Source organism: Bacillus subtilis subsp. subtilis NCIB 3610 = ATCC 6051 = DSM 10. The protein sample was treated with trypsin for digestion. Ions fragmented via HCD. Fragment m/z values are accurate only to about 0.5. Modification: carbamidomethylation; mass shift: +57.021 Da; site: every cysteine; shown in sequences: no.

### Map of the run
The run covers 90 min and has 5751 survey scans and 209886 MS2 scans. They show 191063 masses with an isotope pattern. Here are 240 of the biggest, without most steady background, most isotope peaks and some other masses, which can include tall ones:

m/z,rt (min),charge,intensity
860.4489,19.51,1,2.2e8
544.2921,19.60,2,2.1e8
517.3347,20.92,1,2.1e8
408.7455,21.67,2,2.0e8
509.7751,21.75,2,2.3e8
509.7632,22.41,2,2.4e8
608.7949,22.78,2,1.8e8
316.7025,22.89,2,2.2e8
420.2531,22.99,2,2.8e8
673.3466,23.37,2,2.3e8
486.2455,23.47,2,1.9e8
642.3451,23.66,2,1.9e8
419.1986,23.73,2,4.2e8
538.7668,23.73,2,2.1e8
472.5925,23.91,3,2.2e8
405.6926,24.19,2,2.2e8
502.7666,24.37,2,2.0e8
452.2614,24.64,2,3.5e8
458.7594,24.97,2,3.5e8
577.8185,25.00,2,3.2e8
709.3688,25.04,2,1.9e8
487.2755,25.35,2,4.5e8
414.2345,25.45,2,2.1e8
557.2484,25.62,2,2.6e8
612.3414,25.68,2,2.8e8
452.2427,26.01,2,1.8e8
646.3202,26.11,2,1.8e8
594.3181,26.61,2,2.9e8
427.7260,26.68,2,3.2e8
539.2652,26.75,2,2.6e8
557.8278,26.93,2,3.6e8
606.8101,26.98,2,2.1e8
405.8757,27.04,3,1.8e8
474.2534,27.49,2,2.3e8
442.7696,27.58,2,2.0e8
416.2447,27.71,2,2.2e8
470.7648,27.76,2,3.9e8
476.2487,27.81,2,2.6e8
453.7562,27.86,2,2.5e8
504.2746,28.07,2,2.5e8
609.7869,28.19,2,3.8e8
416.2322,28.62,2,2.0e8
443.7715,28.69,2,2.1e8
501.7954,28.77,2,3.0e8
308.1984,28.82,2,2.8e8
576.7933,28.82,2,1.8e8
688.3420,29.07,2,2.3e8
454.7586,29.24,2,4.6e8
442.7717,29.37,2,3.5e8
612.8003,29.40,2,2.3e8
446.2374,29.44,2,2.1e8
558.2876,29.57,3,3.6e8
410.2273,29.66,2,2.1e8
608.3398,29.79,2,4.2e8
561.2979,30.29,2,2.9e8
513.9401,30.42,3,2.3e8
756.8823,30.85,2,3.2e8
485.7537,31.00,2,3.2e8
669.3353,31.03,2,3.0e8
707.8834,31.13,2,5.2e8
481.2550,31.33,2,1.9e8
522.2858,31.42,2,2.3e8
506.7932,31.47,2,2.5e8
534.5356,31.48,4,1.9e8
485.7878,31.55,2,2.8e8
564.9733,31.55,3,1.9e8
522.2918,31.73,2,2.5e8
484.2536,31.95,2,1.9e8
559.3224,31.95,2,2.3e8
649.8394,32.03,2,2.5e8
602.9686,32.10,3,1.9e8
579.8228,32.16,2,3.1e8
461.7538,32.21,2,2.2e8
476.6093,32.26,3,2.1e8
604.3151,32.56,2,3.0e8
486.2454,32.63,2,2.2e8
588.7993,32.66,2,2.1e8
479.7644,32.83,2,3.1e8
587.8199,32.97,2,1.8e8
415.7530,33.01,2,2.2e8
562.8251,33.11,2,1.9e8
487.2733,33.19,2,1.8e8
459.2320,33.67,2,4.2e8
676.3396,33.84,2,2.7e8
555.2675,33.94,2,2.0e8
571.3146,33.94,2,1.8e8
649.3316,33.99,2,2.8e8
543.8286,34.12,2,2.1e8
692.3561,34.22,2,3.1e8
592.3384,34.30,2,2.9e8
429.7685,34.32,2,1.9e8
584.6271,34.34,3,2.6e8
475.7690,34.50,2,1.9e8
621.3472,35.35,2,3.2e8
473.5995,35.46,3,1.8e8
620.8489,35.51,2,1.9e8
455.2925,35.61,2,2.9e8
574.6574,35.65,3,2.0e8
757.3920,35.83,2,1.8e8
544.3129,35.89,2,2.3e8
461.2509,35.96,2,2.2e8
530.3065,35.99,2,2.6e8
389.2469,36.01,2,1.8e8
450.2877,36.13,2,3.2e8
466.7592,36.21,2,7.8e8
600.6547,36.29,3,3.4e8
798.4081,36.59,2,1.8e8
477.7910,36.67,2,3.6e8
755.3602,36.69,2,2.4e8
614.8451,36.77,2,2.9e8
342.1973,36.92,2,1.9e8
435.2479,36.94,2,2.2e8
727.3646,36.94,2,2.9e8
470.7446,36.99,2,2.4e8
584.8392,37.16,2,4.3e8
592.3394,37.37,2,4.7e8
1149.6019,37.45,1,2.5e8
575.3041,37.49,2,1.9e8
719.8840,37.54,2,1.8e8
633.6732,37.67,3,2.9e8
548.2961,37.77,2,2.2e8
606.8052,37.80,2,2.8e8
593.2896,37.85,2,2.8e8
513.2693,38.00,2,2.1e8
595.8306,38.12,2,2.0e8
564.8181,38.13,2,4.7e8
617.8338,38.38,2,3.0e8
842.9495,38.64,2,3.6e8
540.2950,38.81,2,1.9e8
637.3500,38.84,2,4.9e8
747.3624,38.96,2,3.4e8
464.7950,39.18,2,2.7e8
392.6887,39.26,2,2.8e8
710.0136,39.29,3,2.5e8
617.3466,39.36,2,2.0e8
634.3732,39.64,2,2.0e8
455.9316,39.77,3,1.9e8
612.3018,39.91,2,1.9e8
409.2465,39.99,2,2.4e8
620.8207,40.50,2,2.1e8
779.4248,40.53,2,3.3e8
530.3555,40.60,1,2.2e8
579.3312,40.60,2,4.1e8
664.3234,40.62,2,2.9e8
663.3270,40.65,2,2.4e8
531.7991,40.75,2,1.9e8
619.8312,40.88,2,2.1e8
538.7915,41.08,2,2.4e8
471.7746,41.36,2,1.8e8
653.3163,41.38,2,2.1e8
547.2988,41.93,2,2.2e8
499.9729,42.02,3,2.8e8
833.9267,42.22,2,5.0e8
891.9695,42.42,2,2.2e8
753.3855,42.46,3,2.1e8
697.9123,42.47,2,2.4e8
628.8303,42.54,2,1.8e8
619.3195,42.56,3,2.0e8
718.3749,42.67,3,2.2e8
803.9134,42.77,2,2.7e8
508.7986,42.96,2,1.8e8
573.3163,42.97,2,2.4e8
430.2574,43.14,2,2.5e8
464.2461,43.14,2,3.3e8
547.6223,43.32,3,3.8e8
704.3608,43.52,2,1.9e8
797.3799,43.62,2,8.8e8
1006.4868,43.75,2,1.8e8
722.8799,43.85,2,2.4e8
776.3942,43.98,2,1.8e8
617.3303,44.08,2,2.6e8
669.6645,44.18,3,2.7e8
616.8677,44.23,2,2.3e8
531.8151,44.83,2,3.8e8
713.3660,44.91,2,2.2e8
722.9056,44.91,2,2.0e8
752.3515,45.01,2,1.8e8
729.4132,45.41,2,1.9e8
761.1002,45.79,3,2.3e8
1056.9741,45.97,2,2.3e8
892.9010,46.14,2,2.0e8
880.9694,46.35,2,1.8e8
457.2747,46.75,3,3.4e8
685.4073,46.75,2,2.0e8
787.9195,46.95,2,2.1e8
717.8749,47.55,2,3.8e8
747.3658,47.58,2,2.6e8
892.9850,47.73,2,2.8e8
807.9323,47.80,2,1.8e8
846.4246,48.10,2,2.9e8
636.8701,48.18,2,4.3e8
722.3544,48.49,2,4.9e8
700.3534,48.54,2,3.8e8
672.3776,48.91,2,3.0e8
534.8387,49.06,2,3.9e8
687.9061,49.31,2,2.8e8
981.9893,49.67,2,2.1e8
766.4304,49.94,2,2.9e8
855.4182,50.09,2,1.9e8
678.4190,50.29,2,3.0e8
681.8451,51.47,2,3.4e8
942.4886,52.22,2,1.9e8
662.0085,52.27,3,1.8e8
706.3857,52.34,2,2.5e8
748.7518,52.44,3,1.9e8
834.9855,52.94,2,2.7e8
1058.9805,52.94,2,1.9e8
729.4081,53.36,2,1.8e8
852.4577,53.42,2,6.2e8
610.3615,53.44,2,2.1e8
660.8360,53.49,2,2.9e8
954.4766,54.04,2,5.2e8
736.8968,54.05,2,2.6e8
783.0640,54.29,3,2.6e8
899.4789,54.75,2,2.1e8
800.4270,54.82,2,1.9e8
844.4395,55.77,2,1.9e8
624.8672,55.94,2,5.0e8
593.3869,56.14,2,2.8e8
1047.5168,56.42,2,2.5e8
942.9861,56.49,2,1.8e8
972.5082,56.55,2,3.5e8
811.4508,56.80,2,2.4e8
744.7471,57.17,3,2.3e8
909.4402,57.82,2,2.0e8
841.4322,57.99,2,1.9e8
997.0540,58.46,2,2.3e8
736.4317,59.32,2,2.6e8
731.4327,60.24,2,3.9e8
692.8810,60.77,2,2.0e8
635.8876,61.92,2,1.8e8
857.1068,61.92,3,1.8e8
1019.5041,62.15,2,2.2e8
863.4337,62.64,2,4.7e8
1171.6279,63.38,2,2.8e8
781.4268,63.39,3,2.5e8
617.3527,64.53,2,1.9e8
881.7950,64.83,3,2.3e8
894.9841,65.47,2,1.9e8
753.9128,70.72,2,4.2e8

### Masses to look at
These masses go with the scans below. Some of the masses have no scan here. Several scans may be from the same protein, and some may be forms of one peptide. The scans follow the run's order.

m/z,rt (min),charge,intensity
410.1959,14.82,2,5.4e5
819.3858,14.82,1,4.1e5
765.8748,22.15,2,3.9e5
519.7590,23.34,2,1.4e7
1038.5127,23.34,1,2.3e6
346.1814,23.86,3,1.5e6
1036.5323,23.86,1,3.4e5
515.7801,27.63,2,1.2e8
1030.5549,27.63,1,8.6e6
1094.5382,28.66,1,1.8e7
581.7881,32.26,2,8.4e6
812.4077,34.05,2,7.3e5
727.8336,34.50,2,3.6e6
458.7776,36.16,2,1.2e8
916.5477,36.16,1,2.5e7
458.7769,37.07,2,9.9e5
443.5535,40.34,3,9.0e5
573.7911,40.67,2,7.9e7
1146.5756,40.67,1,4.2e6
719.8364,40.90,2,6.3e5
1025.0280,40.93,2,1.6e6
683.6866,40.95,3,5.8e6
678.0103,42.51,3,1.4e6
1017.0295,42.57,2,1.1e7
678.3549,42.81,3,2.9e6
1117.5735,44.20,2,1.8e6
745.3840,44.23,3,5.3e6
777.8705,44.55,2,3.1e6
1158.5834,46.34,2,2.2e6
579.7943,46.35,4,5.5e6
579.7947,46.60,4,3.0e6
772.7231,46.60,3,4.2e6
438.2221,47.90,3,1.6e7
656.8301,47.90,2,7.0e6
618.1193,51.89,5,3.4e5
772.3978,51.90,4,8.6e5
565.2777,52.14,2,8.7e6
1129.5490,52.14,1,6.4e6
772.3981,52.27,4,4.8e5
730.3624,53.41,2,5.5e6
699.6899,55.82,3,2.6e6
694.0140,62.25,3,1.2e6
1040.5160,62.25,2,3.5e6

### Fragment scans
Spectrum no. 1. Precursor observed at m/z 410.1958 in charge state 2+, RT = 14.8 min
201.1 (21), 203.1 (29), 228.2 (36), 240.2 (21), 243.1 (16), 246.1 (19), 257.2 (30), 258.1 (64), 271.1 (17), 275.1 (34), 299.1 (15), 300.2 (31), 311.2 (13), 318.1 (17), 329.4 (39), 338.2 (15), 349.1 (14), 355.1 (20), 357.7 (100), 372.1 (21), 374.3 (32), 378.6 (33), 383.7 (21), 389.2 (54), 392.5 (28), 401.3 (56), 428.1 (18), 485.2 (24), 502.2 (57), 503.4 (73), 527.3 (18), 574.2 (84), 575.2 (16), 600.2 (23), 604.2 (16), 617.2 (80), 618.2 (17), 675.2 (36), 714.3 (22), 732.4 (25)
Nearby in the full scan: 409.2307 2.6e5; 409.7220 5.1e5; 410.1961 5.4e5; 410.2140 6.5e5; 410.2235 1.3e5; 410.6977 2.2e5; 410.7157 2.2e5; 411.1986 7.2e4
Putative IDs:
1. DSDLNQK	98%
Ions assigned: 275.1 y2; 389.2 y3; 502.2 y4; 617.2 y5; 203.1 b2; 318.1 b3; 257.2 y2-H2O; 485.2 y4-NH3; 600.2 y5-NH3; 401.3 prec-H2O(2+); 618.2 y5 13C

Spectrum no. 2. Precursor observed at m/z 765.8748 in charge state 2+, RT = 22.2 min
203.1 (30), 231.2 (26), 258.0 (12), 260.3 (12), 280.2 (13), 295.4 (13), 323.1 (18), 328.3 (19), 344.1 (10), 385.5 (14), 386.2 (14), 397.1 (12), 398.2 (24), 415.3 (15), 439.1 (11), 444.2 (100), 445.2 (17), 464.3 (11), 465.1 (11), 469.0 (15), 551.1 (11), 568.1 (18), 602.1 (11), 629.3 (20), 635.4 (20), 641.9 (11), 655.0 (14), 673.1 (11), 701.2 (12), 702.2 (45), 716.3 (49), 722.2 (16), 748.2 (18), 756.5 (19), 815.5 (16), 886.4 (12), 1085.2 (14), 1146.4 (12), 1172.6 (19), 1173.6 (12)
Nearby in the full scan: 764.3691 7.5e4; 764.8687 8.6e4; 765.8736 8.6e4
Putative IDs:
1. TEQGNDAVSGQPSIK	99%
Ions assigned: 260.3 y2; 444.2 y4; 629.3 y6; 815.5 y8; 886.4 y9; 1172.6 y12; 231.2 b2; 398.2 b4-H2O; 203.1 a2; 716.3 b7 or y7; 445.2 y4 13C; 1173.6 y12 13C

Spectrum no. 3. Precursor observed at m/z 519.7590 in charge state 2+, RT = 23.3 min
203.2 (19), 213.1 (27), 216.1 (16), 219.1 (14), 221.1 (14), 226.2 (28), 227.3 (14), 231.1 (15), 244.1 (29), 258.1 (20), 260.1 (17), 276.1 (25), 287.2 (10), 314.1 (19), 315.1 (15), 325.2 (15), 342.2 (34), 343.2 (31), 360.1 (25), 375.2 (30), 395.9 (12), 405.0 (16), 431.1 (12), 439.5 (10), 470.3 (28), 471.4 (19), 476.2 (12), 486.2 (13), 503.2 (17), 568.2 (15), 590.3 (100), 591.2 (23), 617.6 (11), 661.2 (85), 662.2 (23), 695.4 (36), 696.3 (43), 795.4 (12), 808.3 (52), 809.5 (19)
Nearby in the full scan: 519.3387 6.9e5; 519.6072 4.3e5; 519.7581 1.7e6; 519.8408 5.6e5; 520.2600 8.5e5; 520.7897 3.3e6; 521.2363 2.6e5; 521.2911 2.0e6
Putative IDs:
1. ETFASQVEK	99%
Ions assigned: 276.1 y2; 375.2 y3; 503.2 y4; 590.3 y5; 661.2 y6; 808.3 y7; 231.1 b2; 486.2 y4-NH3; 213.1 b2-H2O; 360.1 b3-H2O; 431.1 b4-H2O; 591.2 y5 13C; 662.2 y6 13C; 809.5 y7 13C

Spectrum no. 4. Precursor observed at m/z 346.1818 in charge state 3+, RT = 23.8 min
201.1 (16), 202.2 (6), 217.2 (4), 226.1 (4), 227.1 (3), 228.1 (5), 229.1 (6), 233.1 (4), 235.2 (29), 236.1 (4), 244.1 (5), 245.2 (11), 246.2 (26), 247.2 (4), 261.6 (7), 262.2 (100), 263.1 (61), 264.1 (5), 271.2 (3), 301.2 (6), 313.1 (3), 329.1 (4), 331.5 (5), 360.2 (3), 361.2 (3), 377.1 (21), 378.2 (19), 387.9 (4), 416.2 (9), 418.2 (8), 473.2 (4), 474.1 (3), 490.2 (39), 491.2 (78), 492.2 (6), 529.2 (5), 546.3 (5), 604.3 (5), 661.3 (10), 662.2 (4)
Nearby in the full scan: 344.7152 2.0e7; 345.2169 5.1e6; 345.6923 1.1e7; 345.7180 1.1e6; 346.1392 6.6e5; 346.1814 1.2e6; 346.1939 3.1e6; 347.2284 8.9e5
Putative IDs:
1. DFIDKGDVK	99%
Ions assigned: 246.2 y2; 418.2 y4; 546.3 y5; 661.3 y6; 491.2 b4; 228.1 y2-H2O; 229.1 y2-NH3; 473.2 b4-H2O; 235.2 a2; 492.2 b4 13C; 662.2 y6 13C

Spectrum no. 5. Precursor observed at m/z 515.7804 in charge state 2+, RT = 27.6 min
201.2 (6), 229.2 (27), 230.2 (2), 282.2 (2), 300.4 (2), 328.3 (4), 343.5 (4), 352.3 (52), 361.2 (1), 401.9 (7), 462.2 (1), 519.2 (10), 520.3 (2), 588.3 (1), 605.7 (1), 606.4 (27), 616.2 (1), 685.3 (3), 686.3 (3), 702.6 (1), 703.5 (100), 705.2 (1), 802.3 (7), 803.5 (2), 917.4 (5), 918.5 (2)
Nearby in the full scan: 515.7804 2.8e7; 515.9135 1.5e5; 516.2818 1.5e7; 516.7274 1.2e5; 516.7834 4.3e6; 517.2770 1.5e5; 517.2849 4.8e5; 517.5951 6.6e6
Putative IDs:
1. LDVPSGTSVR	99%
Ions assigned: 361.2 y3; 462.2 y4; 519.2 y5; 606.4 y6; 703.5 y7; 352.3 y7(2+); 802.3 y8; 401.9 y8(2+); 917.4 y9; 229.2 b2; 328.3 b3; 685.3 y7-H2O; 201.2 a2; 520.3 y5 13C; 803.5 y8 13C; 918.5 y9 13C

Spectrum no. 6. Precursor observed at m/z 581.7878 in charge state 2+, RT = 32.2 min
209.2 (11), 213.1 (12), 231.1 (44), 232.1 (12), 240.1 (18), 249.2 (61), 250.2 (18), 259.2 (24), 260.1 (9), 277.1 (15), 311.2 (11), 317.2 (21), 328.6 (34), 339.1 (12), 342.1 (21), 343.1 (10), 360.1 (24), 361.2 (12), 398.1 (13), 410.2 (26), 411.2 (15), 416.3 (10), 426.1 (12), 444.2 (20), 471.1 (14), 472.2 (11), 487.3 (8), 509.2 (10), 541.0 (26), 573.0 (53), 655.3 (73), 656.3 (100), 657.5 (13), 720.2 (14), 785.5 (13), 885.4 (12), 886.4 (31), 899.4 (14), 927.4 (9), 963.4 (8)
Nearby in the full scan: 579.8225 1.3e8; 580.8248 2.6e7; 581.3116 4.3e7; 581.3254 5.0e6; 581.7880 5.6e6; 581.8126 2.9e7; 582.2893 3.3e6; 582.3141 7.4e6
Putative IDs:
1. QAGWM(ox)EGVIR	90%
Ions assigned: 444.2 y4; 720.2 y6; 963.4 y8; 240.1 b3-NH3; 426.1 b4-NH3 or y4-H2O

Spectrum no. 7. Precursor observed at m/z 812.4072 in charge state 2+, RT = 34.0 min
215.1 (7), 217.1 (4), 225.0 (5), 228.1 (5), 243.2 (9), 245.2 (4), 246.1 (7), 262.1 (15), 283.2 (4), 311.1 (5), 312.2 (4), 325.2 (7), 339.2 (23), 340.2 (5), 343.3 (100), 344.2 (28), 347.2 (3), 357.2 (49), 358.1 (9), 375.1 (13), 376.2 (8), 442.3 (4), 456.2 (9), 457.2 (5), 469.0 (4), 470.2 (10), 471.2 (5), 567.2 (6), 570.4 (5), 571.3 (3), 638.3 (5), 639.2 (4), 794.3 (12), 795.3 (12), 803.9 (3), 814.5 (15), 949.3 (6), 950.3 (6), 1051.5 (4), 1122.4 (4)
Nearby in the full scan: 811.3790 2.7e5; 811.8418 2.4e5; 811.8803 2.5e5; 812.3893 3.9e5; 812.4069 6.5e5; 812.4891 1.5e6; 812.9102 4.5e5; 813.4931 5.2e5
Putative IDs:
1. M(ox)NIQATPTIYVNDK	90%
Ions assigned: 638.3 y5; 375.1 b3; 357.2 b3-H2O; 347.2 a3; 262.1 b2 or y2

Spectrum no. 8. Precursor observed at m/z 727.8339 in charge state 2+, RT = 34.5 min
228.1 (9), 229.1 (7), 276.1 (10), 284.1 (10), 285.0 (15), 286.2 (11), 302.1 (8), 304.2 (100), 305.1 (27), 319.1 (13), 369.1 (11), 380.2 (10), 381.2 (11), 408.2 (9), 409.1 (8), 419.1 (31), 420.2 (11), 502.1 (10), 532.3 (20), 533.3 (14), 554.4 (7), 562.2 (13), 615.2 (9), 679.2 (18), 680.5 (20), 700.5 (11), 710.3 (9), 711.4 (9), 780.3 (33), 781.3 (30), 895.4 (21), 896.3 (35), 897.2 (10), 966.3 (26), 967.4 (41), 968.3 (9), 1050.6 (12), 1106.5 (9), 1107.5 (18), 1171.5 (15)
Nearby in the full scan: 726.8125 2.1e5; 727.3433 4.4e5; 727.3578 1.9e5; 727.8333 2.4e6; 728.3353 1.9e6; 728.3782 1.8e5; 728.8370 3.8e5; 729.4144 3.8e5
Putative IDs:
1. GLNGM(ox)ADTFIDER	99%
Ions assigned: 304.2 y2; 419.1 y3; 532.3 y4; 679.2 y5; 780.3 y6; 895.4 y7; 966.3 y8; 285.0 b3; 420.2 y3 13C

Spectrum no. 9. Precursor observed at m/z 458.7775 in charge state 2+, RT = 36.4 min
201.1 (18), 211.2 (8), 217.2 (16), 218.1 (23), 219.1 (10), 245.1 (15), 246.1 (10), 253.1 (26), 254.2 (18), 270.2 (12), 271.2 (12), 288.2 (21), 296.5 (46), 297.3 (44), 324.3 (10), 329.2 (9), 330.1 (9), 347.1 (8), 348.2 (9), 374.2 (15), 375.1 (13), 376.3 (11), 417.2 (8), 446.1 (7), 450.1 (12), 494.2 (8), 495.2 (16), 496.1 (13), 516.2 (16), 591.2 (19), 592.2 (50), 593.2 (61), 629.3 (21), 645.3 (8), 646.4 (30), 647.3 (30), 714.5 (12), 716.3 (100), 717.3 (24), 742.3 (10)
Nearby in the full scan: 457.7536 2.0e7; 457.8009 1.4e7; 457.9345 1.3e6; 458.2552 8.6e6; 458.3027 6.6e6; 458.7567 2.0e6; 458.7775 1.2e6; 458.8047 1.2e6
Putative IDs:
1. TVSLVEIR	99%
Ions assigned: 417.2 y3; 516.2 y4; 716.3 y6; 201.1 b2; 742.3 b7; 271.2 y2-NH3; 270.2 b3-H2O or y2-H2O; 288.2 y2 or b3; 629.3 y5 or b6; 717.3 y6 13C

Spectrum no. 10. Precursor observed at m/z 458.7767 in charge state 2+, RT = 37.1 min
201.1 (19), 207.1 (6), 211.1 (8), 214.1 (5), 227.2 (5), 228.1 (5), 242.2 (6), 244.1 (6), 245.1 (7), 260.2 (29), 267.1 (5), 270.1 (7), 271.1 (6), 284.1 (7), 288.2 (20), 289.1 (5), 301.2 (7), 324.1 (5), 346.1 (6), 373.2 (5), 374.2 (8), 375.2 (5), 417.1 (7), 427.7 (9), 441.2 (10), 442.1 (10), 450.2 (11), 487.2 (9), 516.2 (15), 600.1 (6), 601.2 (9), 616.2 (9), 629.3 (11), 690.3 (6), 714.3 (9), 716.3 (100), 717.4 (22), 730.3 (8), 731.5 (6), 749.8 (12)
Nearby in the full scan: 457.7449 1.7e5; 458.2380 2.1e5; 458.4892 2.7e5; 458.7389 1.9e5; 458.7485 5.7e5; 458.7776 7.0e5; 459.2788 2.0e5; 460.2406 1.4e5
Same precursor as scan 9. Recurring here: that scan's b2, y3, y4 and y6.
Putative IDs:
1. TVSLVEIR	99%
Ions assigned: 417.1 y3; 516.2 y4; 716.3 y6; 201.1 b2; 260.2 a3; 373.2 a4; 288.2 y2 or b3; 629.3 y5 or b6; 717.4 y6 13C

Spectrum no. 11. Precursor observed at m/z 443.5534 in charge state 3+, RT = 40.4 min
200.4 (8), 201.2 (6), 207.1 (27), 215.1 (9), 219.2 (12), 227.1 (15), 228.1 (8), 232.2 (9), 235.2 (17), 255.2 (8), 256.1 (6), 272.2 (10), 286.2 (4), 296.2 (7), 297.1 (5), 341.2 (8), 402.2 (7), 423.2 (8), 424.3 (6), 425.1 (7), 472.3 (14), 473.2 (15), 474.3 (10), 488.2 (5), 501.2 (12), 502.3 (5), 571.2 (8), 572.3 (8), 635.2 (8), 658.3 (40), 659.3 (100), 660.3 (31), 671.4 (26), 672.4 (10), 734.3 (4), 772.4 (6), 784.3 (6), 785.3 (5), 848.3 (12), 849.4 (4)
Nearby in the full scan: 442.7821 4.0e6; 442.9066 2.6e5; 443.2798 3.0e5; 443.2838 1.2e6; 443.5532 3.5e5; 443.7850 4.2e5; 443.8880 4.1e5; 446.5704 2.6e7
Putative IDs:
1. FSFVNVM(ox)FHGK	90%
Ions assigned: 341.2 y3; 488.2 y4; 635.2 y5; 734.3 y6; 848.3 y7; 425.1 y7(2+); 235.2 b2; 207.1 a2; 849.4 y7 13C

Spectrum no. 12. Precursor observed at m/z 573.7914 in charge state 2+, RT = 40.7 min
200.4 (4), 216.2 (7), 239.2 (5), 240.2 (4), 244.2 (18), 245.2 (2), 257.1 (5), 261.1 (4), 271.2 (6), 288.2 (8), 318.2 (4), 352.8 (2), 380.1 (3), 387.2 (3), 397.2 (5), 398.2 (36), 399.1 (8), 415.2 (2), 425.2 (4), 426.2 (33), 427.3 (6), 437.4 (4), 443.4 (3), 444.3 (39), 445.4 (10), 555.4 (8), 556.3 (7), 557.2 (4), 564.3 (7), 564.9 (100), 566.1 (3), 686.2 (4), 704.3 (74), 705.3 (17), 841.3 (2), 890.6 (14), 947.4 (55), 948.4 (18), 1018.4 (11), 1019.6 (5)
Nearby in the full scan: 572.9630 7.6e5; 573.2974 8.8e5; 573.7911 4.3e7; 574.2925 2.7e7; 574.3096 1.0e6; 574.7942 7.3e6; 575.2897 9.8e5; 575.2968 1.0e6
Relative to scan 6, this peptide measures about 15.99 Da lighter. The peaks in common include that scan's y4. Shifted by that mass: that scan's y6 to 704.3, y8 to 947.4.
Putative IDs:
1. QAGWMEGVIR	99%
Ions assigned: 288.2 y2; 387.2 y3; 444.3 y4; 704.3 y6; 352.8 y6(2+); 890.6 y7; 947.4 y8; 1018.4 y9; 257.1 b3; 271.2 y2-NH3; 555.4 y5-H2O; 239.2 b3-H2O; 425.2 b4-H2O; 841.3 b8-H2O; 415.2 a4; 426.2 b4-NH3 or y4-H2O; 564.9 prec-H2O(2+); 445.4 y4 13C; 705.3 y6 13C; 948.4 y8 13C; 1019.6 y9 13C

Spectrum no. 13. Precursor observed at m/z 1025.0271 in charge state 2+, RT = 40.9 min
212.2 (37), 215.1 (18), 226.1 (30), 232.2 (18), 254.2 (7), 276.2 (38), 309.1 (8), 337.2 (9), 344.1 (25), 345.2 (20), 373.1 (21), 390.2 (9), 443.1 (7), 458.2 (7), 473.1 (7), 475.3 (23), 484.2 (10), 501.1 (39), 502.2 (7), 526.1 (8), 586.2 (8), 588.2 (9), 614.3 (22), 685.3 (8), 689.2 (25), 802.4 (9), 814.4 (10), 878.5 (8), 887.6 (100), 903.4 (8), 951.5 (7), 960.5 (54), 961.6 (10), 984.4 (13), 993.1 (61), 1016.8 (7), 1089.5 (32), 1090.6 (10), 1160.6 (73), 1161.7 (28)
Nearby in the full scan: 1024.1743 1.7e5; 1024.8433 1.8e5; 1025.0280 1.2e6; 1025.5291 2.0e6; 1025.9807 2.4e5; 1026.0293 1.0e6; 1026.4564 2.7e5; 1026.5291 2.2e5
Putative IDs:
1. M(ox)KPGAFQIAEGTITINEGR	99%
Ions assigned: 232.2 y2; 475.3 y4; 588.2 y5; 689.2 y6; 802.4 y7; 903.4 y8; 960.5 y9; 1089.5 y10; 1160.6 y11; 887.6 y17(2+); 951.5 y18(2+); 276.2 b2; 373.1 b3; 501.1 b5; 215.1 y2-NH3; 344.1 y3-NH3; 458.2 y4-NH3; 878.5 y17-H2O(2+); 484.2 b5-NH3; 473.1 a5; 502.2 b5 13C; 961.6 y9 13C; 1090.6 y10 13C; 1161.7 y11 13C

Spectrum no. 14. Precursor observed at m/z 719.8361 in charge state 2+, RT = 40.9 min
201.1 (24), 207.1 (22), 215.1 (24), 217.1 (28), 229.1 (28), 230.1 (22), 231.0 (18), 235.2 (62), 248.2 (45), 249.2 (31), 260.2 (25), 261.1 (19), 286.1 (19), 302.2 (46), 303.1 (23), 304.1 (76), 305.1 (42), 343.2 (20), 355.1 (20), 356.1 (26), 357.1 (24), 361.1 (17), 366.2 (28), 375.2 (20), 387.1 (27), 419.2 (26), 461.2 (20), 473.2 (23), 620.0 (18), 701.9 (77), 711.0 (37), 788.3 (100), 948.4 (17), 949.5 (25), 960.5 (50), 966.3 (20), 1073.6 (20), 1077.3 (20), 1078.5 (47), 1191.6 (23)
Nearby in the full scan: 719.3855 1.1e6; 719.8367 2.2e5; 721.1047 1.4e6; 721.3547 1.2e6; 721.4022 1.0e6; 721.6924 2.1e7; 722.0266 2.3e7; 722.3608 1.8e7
Relative to scan 8, the neutral mass is about 16.00 Da lighter. The peaks in common include scan 8's y2, y3 and y8.
Putative IDs:
1. GLNGMADTFIDER	90%
Ions assigned: 304.1 y2; 419.2 y3; 966.3 y8; 473.2 b5; 286.1 y2-H2O; 948.4 y8-H2O; 711.0 prec-H2O(2+)

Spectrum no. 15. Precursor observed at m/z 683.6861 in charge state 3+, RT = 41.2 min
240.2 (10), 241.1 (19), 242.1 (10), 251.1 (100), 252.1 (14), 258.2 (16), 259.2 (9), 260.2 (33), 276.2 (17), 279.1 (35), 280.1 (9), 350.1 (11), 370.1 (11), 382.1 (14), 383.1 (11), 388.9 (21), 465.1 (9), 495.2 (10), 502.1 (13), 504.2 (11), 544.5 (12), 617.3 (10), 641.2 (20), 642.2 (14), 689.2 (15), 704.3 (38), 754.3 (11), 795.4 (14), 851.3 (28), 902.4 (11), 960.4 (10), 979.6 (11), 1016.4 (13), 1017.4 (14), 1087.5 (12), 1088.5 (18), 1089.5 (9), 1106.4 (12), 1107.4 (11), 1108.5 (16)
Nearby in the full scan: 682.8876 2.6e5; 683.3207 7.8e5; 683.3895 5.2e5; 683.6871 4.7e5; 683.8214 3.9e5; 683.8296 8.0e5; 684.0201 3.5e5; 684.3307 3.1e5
Putative IDs:
1. M(ox)KPGAFQIAEGTITINEGR	90%
Ions assigned: 689.2 y6; 276.2 b2; 251.1 b5(2+); 388.9 b7(2+); 258.2 b2-H2O; 960.4 y9 or b9

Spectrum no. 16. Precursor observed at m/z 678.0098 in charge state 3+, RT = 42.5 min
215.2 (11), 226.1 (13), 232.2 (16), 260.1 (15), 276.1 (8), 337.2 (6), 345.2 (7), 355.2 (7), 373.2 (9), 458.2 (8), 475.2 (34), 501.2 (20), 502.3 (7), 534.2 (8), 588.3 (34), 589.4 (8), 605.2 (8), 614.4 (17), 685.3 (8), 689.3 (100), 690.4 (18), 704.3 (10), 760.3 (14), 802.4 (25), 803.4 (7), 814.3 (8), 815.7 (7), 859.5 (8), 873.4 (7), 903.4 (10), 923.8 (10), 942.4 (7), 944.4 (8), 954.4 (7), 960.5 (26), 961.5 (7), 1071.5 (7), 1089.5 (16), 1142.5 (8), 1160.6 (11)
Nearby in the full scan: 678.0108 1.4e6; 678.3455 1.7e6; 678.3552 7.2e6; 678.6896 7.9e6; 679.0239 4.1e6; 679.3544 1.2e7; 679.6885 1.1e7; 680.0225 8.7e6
Compared with scan 13, the neutral mass is about 17.03 Da lighter. Recurring here: that scan's y2, y4, y5, y6, y8, y9, y10 and y11.
Putative IDs:
1. M(ox)KPGAFQ(-nh3)IAEGTITINEGR	70%
Ions assigned: 232.2 y2; 475.2 y4; 588.3 y5; 689.3 y6; 903.4 y8; 960.5 y9; 1089.5 y10; 1160.6 y11; 276.1 b2; 373.2 b3; 501.2 b5; 215.2 y2-NH3; 458.2 y4-NH3; 1071.5 y10-H2O; 355.2 b3-H2O; 802.4 y7 or y15(2+); 502.3 b5 13C; 589.4 y5 13C; 690.4 y6 13C; 961.5 y9 13C

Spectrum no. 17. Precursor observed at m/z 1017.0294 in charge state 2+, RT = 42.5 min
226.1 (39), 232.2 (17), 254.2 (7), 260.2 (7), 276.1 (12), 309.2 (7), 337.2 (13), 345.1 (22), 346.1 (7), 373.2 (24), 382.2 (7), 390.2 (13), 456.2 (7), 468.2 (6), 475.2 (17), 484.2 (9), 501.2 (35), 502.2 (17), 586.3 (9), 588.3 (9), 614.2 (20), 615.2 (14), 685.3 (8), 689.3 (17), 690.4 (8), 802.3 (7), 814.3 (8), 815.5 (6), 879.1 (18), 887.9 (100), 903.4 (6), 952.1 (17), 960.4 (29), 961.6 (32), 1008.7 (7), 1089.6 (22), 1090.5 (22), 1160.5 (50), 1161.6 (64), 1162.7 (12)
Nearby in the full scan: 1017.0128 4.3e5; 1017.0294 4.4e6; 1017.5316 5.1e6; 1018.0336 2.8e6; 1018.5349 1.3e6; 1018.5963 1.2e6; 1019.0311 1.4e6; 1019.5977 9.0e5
Against scan 13, this peptide measures about 16.00 Da lighter. The peaks in common include scan 13's y5, y6, y7, y8, y9, y10, y11 and y17(2+). Moved by the same mass: scan 13's b2 to 260.2.
Putative IDs:
1. MKPGAFQIAEGTITINEGR	99%
Ions assigned: 475.2 y4; 588.3 y5; 689.3 y6; 802.3 y7; 903.4 y8; 960.4 y9; 1089.6 y10; 1160.5 y11; 887.9 y17(2+); 260.2 b2; 468.2 b5-NH3; 614.2 b6-H2O; 232.2 y2 or a2; 690.4 y6 13C

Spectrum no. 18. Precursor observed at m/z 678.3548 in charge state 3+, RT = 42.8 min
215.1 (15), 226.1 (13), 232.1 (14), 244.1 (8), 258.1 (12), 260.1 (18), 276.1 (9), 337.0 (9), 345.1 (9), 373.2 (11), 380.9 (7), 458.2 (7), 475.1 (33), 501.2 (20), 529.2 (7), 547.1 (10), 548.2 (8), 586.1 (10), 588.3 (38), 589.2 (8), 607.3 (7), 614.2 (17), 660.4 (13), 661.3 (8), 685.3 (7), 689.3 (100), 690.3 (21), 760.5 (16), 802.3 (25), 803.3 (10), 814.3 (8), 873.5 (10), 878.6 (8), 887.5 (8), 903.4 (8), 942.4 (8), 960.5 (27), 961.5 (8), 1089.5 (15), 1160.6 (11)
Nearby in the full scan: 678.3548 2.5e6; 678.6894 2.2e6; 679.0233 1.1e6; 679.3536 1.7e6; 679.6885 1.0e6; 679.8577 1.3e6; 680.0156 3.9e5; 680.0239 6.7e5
Same neutral mass as scan 17, at another charge and at about the same time. Recurring here: that scan's y5, y6, y7, y8, y9, y10, y11 and y17(2+).
Putative IDs:
1. MKPGAFQIAEGTITINEGR	99%
Ions assigned: 232.1 y2; 475.1 y4; 588.3 y5; 689.3 y6; 345.1 y6(2+); 802.3 y7; 903.4 y8; 960.5 y9; 1089.5 y10; 1160.6 y11; 887.5 y17(2+); 260.1 b2; 380.9 b7(2+); 873.5 b8; 215.1 y2-NH3; 458.2 y4-NH3; 878.6 y17-H2O(2+); 614.2 b6-H2O; 607.3 b12-H2O(2+); 589.2 y5 13C; 690.3 y6 13C; 803.3 y7 13C; 961.5 y9 13C

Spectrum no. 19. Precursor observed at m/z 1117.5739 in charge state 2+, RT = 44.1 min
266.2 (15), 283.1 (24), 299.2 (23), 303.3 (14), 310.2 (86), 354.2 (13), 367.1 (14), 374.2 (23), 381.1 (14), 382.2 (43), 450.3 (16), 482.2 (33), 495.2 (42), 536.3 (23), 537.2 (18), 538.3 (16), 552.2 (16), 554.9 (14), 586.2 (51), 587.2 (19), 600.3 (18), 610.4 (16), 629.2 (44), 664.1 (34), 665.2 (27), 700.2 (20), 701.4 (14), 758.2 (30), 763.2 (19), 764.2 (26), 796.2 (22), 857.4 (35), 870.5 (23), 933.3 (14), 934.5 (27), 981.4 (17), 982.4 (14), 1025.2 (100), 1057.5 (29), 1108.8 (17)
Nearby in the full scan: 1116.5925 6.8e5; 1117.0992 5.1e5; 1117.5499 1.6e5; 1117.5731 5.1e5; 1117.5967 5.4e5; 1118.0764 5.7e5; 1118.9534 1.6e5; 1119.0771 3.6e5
Putative IDs:
1. GQPVLGKDDAPVTVVEFGDYK	99%
Ions assigned: 310.2 y2; 482.2 y4; 629.2 y5; 758.2 y6; 857.4 y7; 1057.5 y9; 870.5 y16(2+); 1025.2 y19(2+); 283.1 b3; 382.2 b4; 495.2 b5; 552.2 b6; 981.4 b10; 266.2 b3-NH3; 354.2 a4; 1108.8 prec-H2O(2+)

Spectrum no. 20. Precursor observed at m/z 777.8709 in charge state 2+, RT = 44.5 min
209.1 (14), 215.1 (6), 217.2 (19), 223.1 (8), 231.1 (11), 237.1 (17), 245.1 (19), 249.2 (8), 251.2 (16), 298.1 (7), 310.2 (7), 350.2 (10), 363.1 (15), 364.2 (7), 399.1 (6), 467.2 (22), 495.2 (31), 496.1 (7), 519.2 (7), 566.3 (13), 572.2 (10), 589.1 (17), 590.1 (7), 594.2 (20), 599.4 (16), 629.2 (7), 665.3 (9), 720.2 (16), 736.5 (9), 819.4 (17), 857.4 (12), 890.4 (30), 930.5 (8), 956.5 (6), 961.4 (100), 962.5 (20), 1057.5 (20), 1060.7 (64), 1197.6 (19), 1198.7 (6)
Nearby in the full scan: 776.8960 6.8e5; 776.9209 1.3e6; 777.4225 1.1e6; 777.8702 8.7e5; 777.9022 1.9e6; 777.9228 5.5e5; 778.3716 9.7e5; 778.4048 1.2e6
Against scan 19, the neutral mass is about 679.41 Da lighter. Shared peaks include that scan's y2, y5, y7 and y9.
Putative IDs:
1. DDAPVTVVEFGDYK	90%
Ions assigned: 310.2 y2; 629.2 y5; 857.4 y7; 956.5 y8; 1057.5 y9; 720.2 y13(2+); 231.1 b2; 399.1 b4; 599.4 b6

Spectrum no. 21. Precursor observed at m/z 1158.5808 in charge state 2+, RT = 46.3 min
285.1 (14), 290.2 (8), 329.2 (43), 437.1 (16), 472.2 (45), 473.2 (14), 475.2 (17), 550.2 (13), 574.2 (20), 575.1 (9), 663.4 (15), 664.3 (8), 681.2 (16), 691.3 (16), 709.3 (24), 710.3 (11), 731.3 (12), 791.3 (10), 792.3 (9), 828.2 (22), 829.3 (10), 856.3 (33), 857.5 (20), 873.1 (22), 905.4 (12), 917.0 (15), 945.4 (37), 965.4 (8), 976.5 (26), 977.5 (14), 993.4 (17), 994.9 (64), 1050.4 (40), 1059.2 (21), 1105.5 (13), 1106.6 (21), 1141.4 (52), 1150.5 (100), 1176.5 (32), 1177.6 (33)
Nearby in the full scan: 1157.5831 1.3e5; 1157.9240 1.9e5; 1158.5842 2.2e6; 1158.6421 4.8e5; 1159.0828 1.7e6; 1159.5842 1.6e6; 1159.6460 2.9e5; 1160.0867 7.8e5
Putative IDs:
1. SIQVGSHFHFAEANGALLFDR	99%
Ions assigned: 290.2 y2; 437.1 y3; 550.2 y4; 663.4 y5; 791.3 y7; 905.4 y8; 976.5 y9; 1105.5 y10; 1176.5 y11; 731.3 y13(2+); 873.1 y15(2+); 945.4 y17(2+); 994.9 y18(2+); 329.2 b3; 709.3 b7; 856.3 b8; 993.4 b9; 691.3 b7-H2O; 681.2 a7; 965.4 a9; 1150.5 prec-NH3(2+); 664.3 y5 13C; 710.3 b7 13C; 977.5 y9 13C

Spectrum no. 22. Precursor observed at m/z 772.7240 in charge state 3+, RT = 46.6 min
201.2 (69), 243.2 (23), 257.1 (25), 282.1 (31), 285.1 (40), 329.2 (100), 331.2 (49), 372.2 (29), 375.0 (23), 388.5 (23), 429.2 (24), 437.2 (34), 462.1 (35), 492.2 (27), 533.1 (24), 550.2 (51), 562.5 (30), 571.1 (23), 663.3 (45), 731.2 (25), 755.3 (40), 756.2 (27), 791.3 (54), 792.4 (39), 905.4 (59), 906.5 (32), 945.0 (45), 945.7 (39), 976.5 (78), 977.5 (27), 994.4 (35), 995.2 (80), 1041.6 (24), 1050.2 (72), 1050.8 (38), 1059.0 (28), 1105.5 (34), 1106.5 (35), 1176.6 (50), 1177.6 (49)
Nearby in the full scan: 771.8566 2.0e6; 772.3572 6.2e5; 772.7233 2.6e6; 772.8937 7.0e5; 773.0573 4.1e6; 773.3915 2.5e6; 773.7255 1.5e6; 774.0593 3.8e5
The same neutral mass as scan 21, at another charge and at about the same time. The peaks in common include that scan's y5, y7, y8, y9, y10, y11, y13(2+) and y17(2+).
Putative IDs:
1. SIQVGSHFHFAEANGALLFDR	99%
Ions assigned: 437.2 y3; 550.2 y4; 663.3 y5; 791.3 y7; 905.4 y8; 976.5 y9; 1105.5 y10; 1176.6 y11; 731.2 y13(2+); 945.0 y17(2+); 994.4 y18(2+); 1059.0 y19(2+); 201.2 b2; 329.2 b3; 243.2 b5(2+); 429.2 b8(2+); 571.1 b10(2+); 906.5 y8 13C; 977.5 y9 13C

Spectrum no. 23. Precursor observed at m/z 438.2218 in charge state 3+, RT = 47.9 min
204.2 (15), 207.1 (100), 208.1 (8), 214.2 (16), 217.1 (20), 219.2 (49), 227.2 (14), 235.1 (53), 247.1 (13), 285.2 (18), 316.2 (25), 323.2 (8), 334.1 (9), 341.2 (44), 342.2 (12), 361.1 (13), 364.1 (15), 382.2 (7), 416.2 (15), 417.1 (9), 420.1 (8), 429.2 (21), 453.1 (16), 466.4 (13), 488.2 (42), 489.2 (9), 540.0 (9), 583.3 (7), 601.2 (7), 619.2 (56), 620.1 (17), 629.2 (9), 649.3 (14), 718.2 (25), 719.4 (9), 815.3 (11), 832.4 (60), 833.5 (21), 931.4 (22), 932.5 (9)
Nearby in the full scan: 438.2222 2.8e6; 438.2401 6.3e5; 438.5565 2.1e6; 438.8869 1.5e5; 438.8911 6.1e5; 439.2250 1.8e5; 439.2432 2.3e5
Against scan 11, this peptide measures about 15.99 Da lighter. The peaks in common include that scan's b2, y3 and y4. Shifted by that mass: that scan's y5 to 619.2, y6 to 718.2, y7 to 832.4.
Putative IDs:
1. FSFVNVMFHGK	99%
Ions assigned: 204.2 y2; 341.2 y3; 488.2 y4; 619.2 y5; 718.2 y6; 832.4 y7; 931.4 y8; 466.4 y8(2+); 540.0 y9(2+); 583.3 y10(2+); 235.1 b2; 382.2 b3; 815.3 y7-NH3; 217.1 b2-H2O; 364.1 b3-H2O; 207.1 a2; 489.2 y4 13C; 620.1 y5 13C; 719.4 y6 13C; 833.5 y7 13C; 932.5 y8 13C

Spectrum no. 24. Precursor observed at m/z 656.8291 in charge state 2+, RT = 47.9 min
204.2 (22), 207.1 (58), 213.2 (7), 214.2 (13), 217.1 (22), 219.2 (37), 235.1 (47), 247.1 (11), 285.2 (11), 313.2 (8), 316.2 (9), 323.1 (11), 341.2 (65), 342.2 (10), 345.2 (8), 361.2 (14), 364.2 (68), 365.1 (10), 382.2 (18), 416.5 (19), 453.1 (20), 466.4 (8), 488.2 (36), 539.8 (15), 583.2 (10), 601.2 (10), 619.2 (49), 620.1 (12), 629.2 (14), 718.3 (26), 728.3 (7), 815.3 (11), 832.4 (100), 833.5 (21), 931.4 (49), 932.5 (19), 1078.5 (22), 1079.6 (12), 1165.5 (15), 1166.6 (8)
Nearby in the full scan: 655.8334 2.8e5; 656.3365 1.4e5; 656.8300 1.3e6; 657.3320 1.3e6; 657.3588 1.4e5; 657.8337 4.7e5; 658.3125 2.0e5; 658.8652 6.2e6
Same neutral mass as scan 23, at another charge and at about the same time. Shared peaks include that scan's y4, y5, y6, y7, y8, y8(2+), y9(2+) and y10(2+).
Putative IDs:
1. FSFVNVMFHGK	99%
Ions assigned: 204.2 y2; 341.2 y3; 488.2 y4; 619.2 y5; 718.3 y6; 832.4 y7; 931.4 y8; 466.4 y8(2+); 1078.5 y9; 539.8 y9(2+); 1165.5 y10; 583.2 y10(2+); 235.1 b2; 382.2 b3; 323.1 y3-H2O; 815.3 y7-NH3; 217.1 b2-H2O; 364.2 b3-H2O; 207.1 a2; 453.1 a4; 365.1 b3-H2O 13C; 620.1 y5 13C; 833.5 y7 13C; 932.5 y8 13C; 1079.6 y9 13C

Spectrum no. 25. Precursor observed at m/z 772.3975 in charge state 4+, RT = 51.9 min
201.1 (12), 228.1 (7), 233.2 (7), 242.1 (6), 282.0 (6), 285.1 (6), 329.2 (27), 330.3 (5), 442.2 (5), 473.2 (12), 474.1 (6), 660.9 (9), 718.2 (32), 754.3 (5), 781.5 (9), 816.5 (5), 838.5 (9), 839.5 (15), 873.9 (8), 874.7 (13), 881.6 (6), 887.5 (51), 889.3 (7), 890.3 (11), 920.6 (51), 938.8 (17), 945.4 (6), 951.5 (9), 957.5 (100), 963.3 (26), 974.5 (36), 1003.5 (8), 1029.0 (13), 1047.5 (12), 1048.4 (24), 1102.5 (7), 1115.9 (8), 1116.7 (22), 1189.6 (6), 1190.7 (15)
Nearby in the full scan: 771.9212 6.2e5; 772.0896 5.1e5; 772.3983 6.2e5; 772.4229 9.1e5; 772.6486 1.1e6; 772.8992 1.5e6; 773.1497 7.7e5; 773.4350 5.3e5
Against scan 22, this peptide measures about 770.41 Da heavier. Shared peaks include that scan's b2 and b3. Shifted by that mass, divided by the ion's charge: that scan's y13(2+) to 1115.9 (y20(2+) here).
Putative IDs:
1. SIQVGSHFHFAEANGALLFDRELAIGMR	99%
Ions assigned: 945.4 y8; 473.2 y8(2+); 660.9 y11(2+); 781.5 y14(2+); 873.9 y16(2+); 938.8 y17(2+); 974.5 y18(2+); 1047.5 y19(2+); 1115.9 y20(2+); 887.5 y24(3+); 920.6 y25(3+); 201.1 b2; 329.2 b3; 1190.7 y10-NH3; 754.3 b14-H2O(2+); 838.5 y15(2+) or b8-H2O; 839.5 b8-NH3 or y22(3+)

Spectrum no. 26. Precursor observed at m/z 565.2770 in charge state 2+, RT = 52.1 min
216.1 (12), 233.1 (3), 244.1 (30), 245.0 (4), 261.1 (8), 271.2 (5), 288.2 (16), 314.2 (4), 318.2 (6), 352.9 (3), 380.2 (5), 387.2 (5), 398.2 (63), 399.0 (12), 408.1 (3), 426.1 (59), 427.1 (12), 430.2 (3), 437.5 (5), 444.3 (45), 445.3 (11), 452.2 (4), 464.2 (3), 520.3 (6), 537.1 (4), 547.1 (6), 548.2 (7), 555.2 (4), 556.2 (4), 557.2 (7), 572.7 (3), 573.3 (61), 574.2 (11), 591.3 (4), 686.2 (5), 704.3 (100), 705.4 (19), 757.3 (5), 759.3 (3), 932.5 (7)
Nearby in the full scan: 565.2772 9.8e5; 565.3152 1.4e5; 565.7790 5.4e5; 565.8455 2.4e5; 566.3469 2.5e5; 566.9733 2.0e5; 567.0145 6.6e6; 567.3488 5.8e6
Compared with scan 12, the neutral mass is about 17.03 Da lighter. The peaks in common include scan 12's y2, y3, y4 and y6.
Putative IDs:
1. (pyro)-QAGWMEGVIR	99%
Ions assigned: 288.2 y2; 387.2 y3; 444.3 y4; 573.3 y5; 704.3 y6; 426.1 b4; 557.2 b5; 686.2 b6; 271.2 y2-NH3; 555.2 y5-H2O; 408.1 b4-H2O; 398.2 a4; 427.1 b4 13C; 445.3 y4 13C; 574.2 y5 13C; 705.4 y6 13C

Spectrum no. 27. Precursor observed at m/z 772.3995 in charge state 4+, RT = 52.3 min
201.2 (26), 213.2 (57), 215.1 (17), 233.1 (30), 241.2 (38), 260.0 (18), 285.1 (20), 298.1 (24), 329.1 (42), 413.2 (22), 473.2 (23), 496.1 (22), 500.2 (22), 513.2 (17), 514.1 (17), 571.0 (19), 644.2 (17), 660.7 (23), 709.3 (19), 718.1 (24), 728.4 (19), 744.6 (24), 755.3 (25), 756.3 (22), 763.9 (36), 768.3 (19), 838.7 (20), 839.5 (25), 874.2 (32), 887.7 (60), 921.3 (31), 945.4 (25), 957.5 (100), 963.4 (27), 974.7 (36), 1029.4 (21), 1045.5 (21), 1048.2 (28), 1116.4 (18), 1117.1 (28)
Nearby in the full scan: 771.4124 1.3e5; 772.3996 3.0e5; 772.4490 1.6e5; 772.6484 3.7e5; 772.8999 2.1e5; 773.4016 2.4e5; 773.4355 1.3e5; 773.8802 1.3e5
The same precursor as scan 25 and at about the same time. Recurring here: scan 25's b2, b3, y8, y16(2+) and y20(2+).
Putative IDs:
1. SIQVGSHFHFAEANGALLFDRELAIGMR	90%
Ions assigned: 945.4 y8; 838.7 y15(2+); 874.2 y16(2+); 1116.4 y20(2+); 744.6 y20(3+); 201.2 b2; 329.1 b3; 709.3 b7; 571.0 b10(2+); 839.5 b8-NH3 or y22(3+)

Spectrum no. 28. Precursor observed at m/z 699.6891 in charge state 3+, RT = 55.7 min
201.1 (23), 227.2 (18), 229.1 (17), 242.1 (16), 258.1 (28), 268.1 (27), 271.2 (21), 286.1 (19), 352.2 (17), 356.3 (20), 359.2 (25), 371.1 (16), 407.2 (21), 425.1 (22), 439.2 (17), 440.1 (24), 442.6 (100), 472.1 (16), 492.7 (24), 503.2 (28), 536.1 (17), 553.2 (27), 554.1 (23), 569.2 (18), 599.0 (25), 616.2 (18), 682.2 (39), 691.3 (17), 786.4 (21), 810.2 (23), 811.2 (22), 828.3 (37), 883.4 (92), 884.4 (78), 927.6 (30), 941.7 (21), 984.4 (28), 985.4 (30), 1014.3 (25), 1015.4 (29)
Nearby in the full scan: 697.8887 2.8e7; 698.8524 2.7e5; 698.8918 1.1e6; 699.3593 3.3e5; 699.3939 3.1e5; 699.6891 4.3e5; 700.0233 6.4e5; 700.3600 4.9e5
Putative IDs:
1. QPDTEQEWVTPGLLGDLAK	99%
Ions assigned: 503.2 y5; 616.2 y6; 786.4 y8; 883.4 y9; 442.6 y9(2+); 492.7 y10(2+); 985.4 y18(2+); 1014.3 b8; 425.1 b4-NH3; 553.2 b5-H2O; 682.2 b6-NH3; 810.2 b7-H2O; 828.3 y15(2+) or b7

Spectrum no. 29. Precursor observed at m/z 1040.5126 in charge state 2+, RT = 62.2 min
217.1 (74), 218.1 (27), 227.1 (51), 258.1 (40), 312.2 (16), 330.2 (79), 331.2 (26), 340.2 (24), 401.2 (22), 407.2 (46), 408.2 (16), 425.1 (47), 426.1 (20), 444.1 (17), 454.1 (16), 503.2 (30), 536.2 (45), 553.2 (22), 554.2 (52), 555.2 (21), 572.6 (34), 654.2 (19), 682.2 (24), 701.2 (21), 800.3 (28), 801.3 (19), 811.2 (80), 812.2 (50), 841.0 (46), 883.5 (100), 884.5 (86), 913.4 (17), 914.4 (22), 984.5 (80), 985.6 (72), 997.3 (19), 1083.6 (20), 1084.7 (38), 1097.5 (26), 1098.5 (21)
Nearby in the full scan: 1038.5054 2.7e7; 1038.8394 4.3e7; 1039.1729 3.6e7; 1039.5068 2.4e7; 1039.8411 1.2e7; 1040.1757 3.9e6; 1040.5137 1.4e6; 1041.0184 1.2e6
Compared with scan 28, the neutral mass is about 17.03 Da lighter. The peaks in common include scan 28's y5 and y9. Shifted by that mass: scan 28's b8 to 997.3.
Putative IDs:
1. (pyro)-QPDTEQEWVTPGLLGDLAK	99%
Ions assigned: 218.1 y2; 331.2 y3; 503.2 y5; 883.5 y9; 984.5 y10; 1083.6 y11; 425.1 b4; 554.2 b5; 682.2 b6; 811.2 b7; 997.3 b8; 407.2 b4-H2O; 536.2 b5-H2O; 654.2 a6; 408.2 b4-H2O 13C; 555.2 b5 13C; 812.2 b7 13C

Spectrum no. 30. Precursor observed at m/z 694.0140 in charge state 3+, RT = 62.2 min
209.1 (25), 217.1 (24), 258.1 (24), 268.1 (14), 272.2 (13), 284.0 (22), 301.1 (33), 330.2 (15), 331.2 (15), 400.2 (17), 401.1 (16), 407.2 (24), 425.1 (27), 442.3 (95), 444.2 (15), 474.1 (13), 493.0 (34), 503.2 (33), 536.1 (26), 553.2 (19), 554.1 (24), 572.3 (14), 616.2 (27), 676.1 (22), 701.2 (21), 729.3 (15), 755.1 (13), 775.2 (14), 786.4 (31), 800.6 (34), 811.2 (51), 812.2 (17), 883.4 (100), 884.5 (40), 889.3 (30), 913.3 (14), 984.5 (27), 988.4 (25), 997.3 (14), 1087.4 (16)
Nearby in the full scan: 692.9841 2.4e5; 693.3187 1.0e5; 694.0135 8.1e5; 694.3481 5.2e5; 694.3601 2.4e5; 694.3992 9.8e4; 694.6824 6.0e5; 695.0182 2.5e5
The same neutral mass as scan 29, at another charge and at about the same time. The peaks in common include scan 29's b4, b5, b7, b8, y3, y5, y9 and y10.
Putative IDs:
1. (pyro)-QPDTEQEWVTPGLLGDLAK	99%
Ions assigned: 331.2 y3; 503.2 y5; 616.2 y6; 729.3 y7; 786.4 y8; 883.4 y9; 442.3 y9(2+); 984.5 y10; 493.0 y10(2+); 209.1 b2; 425.1 b4; 554.1 b5; 811.2 b7; 997.3 b8; 676.1 b12(2+); 536.1 b5-H2O; 812.2 b7 13C; 884.5 y9 13C

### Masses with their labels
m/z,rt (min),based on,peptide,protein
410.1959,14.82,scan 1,DSDLNQK,bdbD
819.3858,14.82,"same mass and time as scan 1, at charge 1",DSDLNQK,bdbD
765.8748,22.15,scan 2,TEQGNDAVSGQPSIK,bdbD
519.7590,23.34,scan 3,ETFASQVEK,bdbD
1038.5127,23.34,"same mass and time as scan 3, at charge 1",ETFASQVEK,bdbD
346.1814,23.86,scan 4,DFIDKGDVK,bdbD
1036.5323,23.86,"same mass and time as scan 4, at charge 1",DFIDKGDVK,bdbD
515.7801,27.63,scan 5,LDVPSGTSVR,ureB
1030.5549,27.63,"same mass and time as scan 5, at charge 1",LDVPSGTSVR,ureB
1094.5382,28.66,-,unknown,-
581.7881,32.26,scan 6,QAGWM(ox)EGVIR,ureB
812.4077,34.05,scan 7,M(ox)NIQATPTIYVNDK,bdbD
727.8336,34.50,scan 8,GLNGM(ox)ADTFIDER,ureB
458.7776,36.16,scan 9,TVSLVEIR,ureB
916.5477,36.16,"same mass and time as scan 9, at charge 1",TVSLVEIR,ureB
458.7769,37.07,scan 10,TVSLVEIR,ureB
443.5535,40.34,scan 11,FSFVNVM(ox)FHGK,bdbD
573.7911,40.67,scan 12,QAGWMEGVIR,ureB
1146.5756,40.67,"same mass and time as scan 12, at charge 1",QAGWMEGVIR,ureB
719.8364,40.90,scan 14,GLNGMADTFIDER,ureB
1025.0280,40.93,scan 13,M(ox)KPGAFQIAEGTITINEGR,ureB
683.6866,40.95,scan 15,M(ox)KPGAFQIAEGTITINEGR,ureB
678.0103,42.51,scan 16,M(ox)KPGAFQ(-nh3)IAEGTITINEGR (uncertain),"ureB, if the peptide is right"
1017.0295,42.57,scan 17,MKPGAFQIAEGTITINEGR,ureB
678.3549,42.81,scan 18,MKPGAFQIAEGTITINEGR,ureB
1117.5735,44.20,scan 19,GQPVLGKDDAPVTVVEFGDYK,bdbD
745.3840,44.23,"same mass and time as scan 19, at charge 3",GQPVLGKDDAPVTVVEFGDYK,bdbD
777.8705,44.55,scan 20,DDAPVTVVEFGDYK,bdbD
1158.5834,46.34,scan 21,SIQVGSHFHFAEANGALLFDR,ureB
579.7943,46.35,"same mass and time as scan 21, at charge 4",SIQVGSHFHFAEANGALLFDR,ureB
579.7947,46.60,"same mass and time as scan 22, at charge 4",SIQVGSHFHFAEANGALLFDR,ureB
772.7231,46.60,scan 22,SIQVGSHFHFAEANGALLFDR,ureB
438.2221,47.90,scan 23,FSFVNVMFHGK,bdbD
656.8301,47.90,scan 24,FSFVNVMFHGK,bdbD
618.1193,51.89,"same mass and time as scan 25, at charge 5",SIQVGSHFHFAEANGALLFDRELAIGMR,ureB
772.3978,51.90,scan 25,SIQVGSHFHFAEANGALLFDRELAIGMR,ureB
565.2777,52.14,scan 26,(pyro)-QAGWMEGVIR,ureB
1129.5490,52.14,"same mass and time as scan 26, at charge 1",(pyro)-QAGWMEGVIR,ureB
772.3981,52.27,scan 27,SIQVGSHFHFAEANGALLFDRELAIGMR,ureB
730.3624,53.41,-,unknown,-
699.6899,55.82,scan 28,QPDTEQEWVTPGLLGDLAK,bdbD
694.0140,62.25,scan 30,(pyro)-QPDTEQEWVTPGLLGDLAK,bdbD
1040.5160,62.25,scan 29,(pyro)-QPDTEQEWVTPGLLGDLAK,bdbD

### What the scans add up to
- Scans 1, 2, 3, 4, 7, 11, 19, 20, 23, 24, 28, 29 and 30: 9 peptides of Disulfide bond formation protein D (bdbD, O32218). These scans cover residues 33-68, 86-105, 136-154 and 171-200 of its 222 residues.
- Scans 5, 6, 8, 9, 10, 12, 13, 14, 15, 17, 18, 21, 22, 25, 26 and 27: 7 peptides of Urease subunit beta (ureB, P71035). These scans cover residues 1-19, 33-70, 78-85, 92-104 and 115-124 of its 124 residues. Scan 16 may belong here too.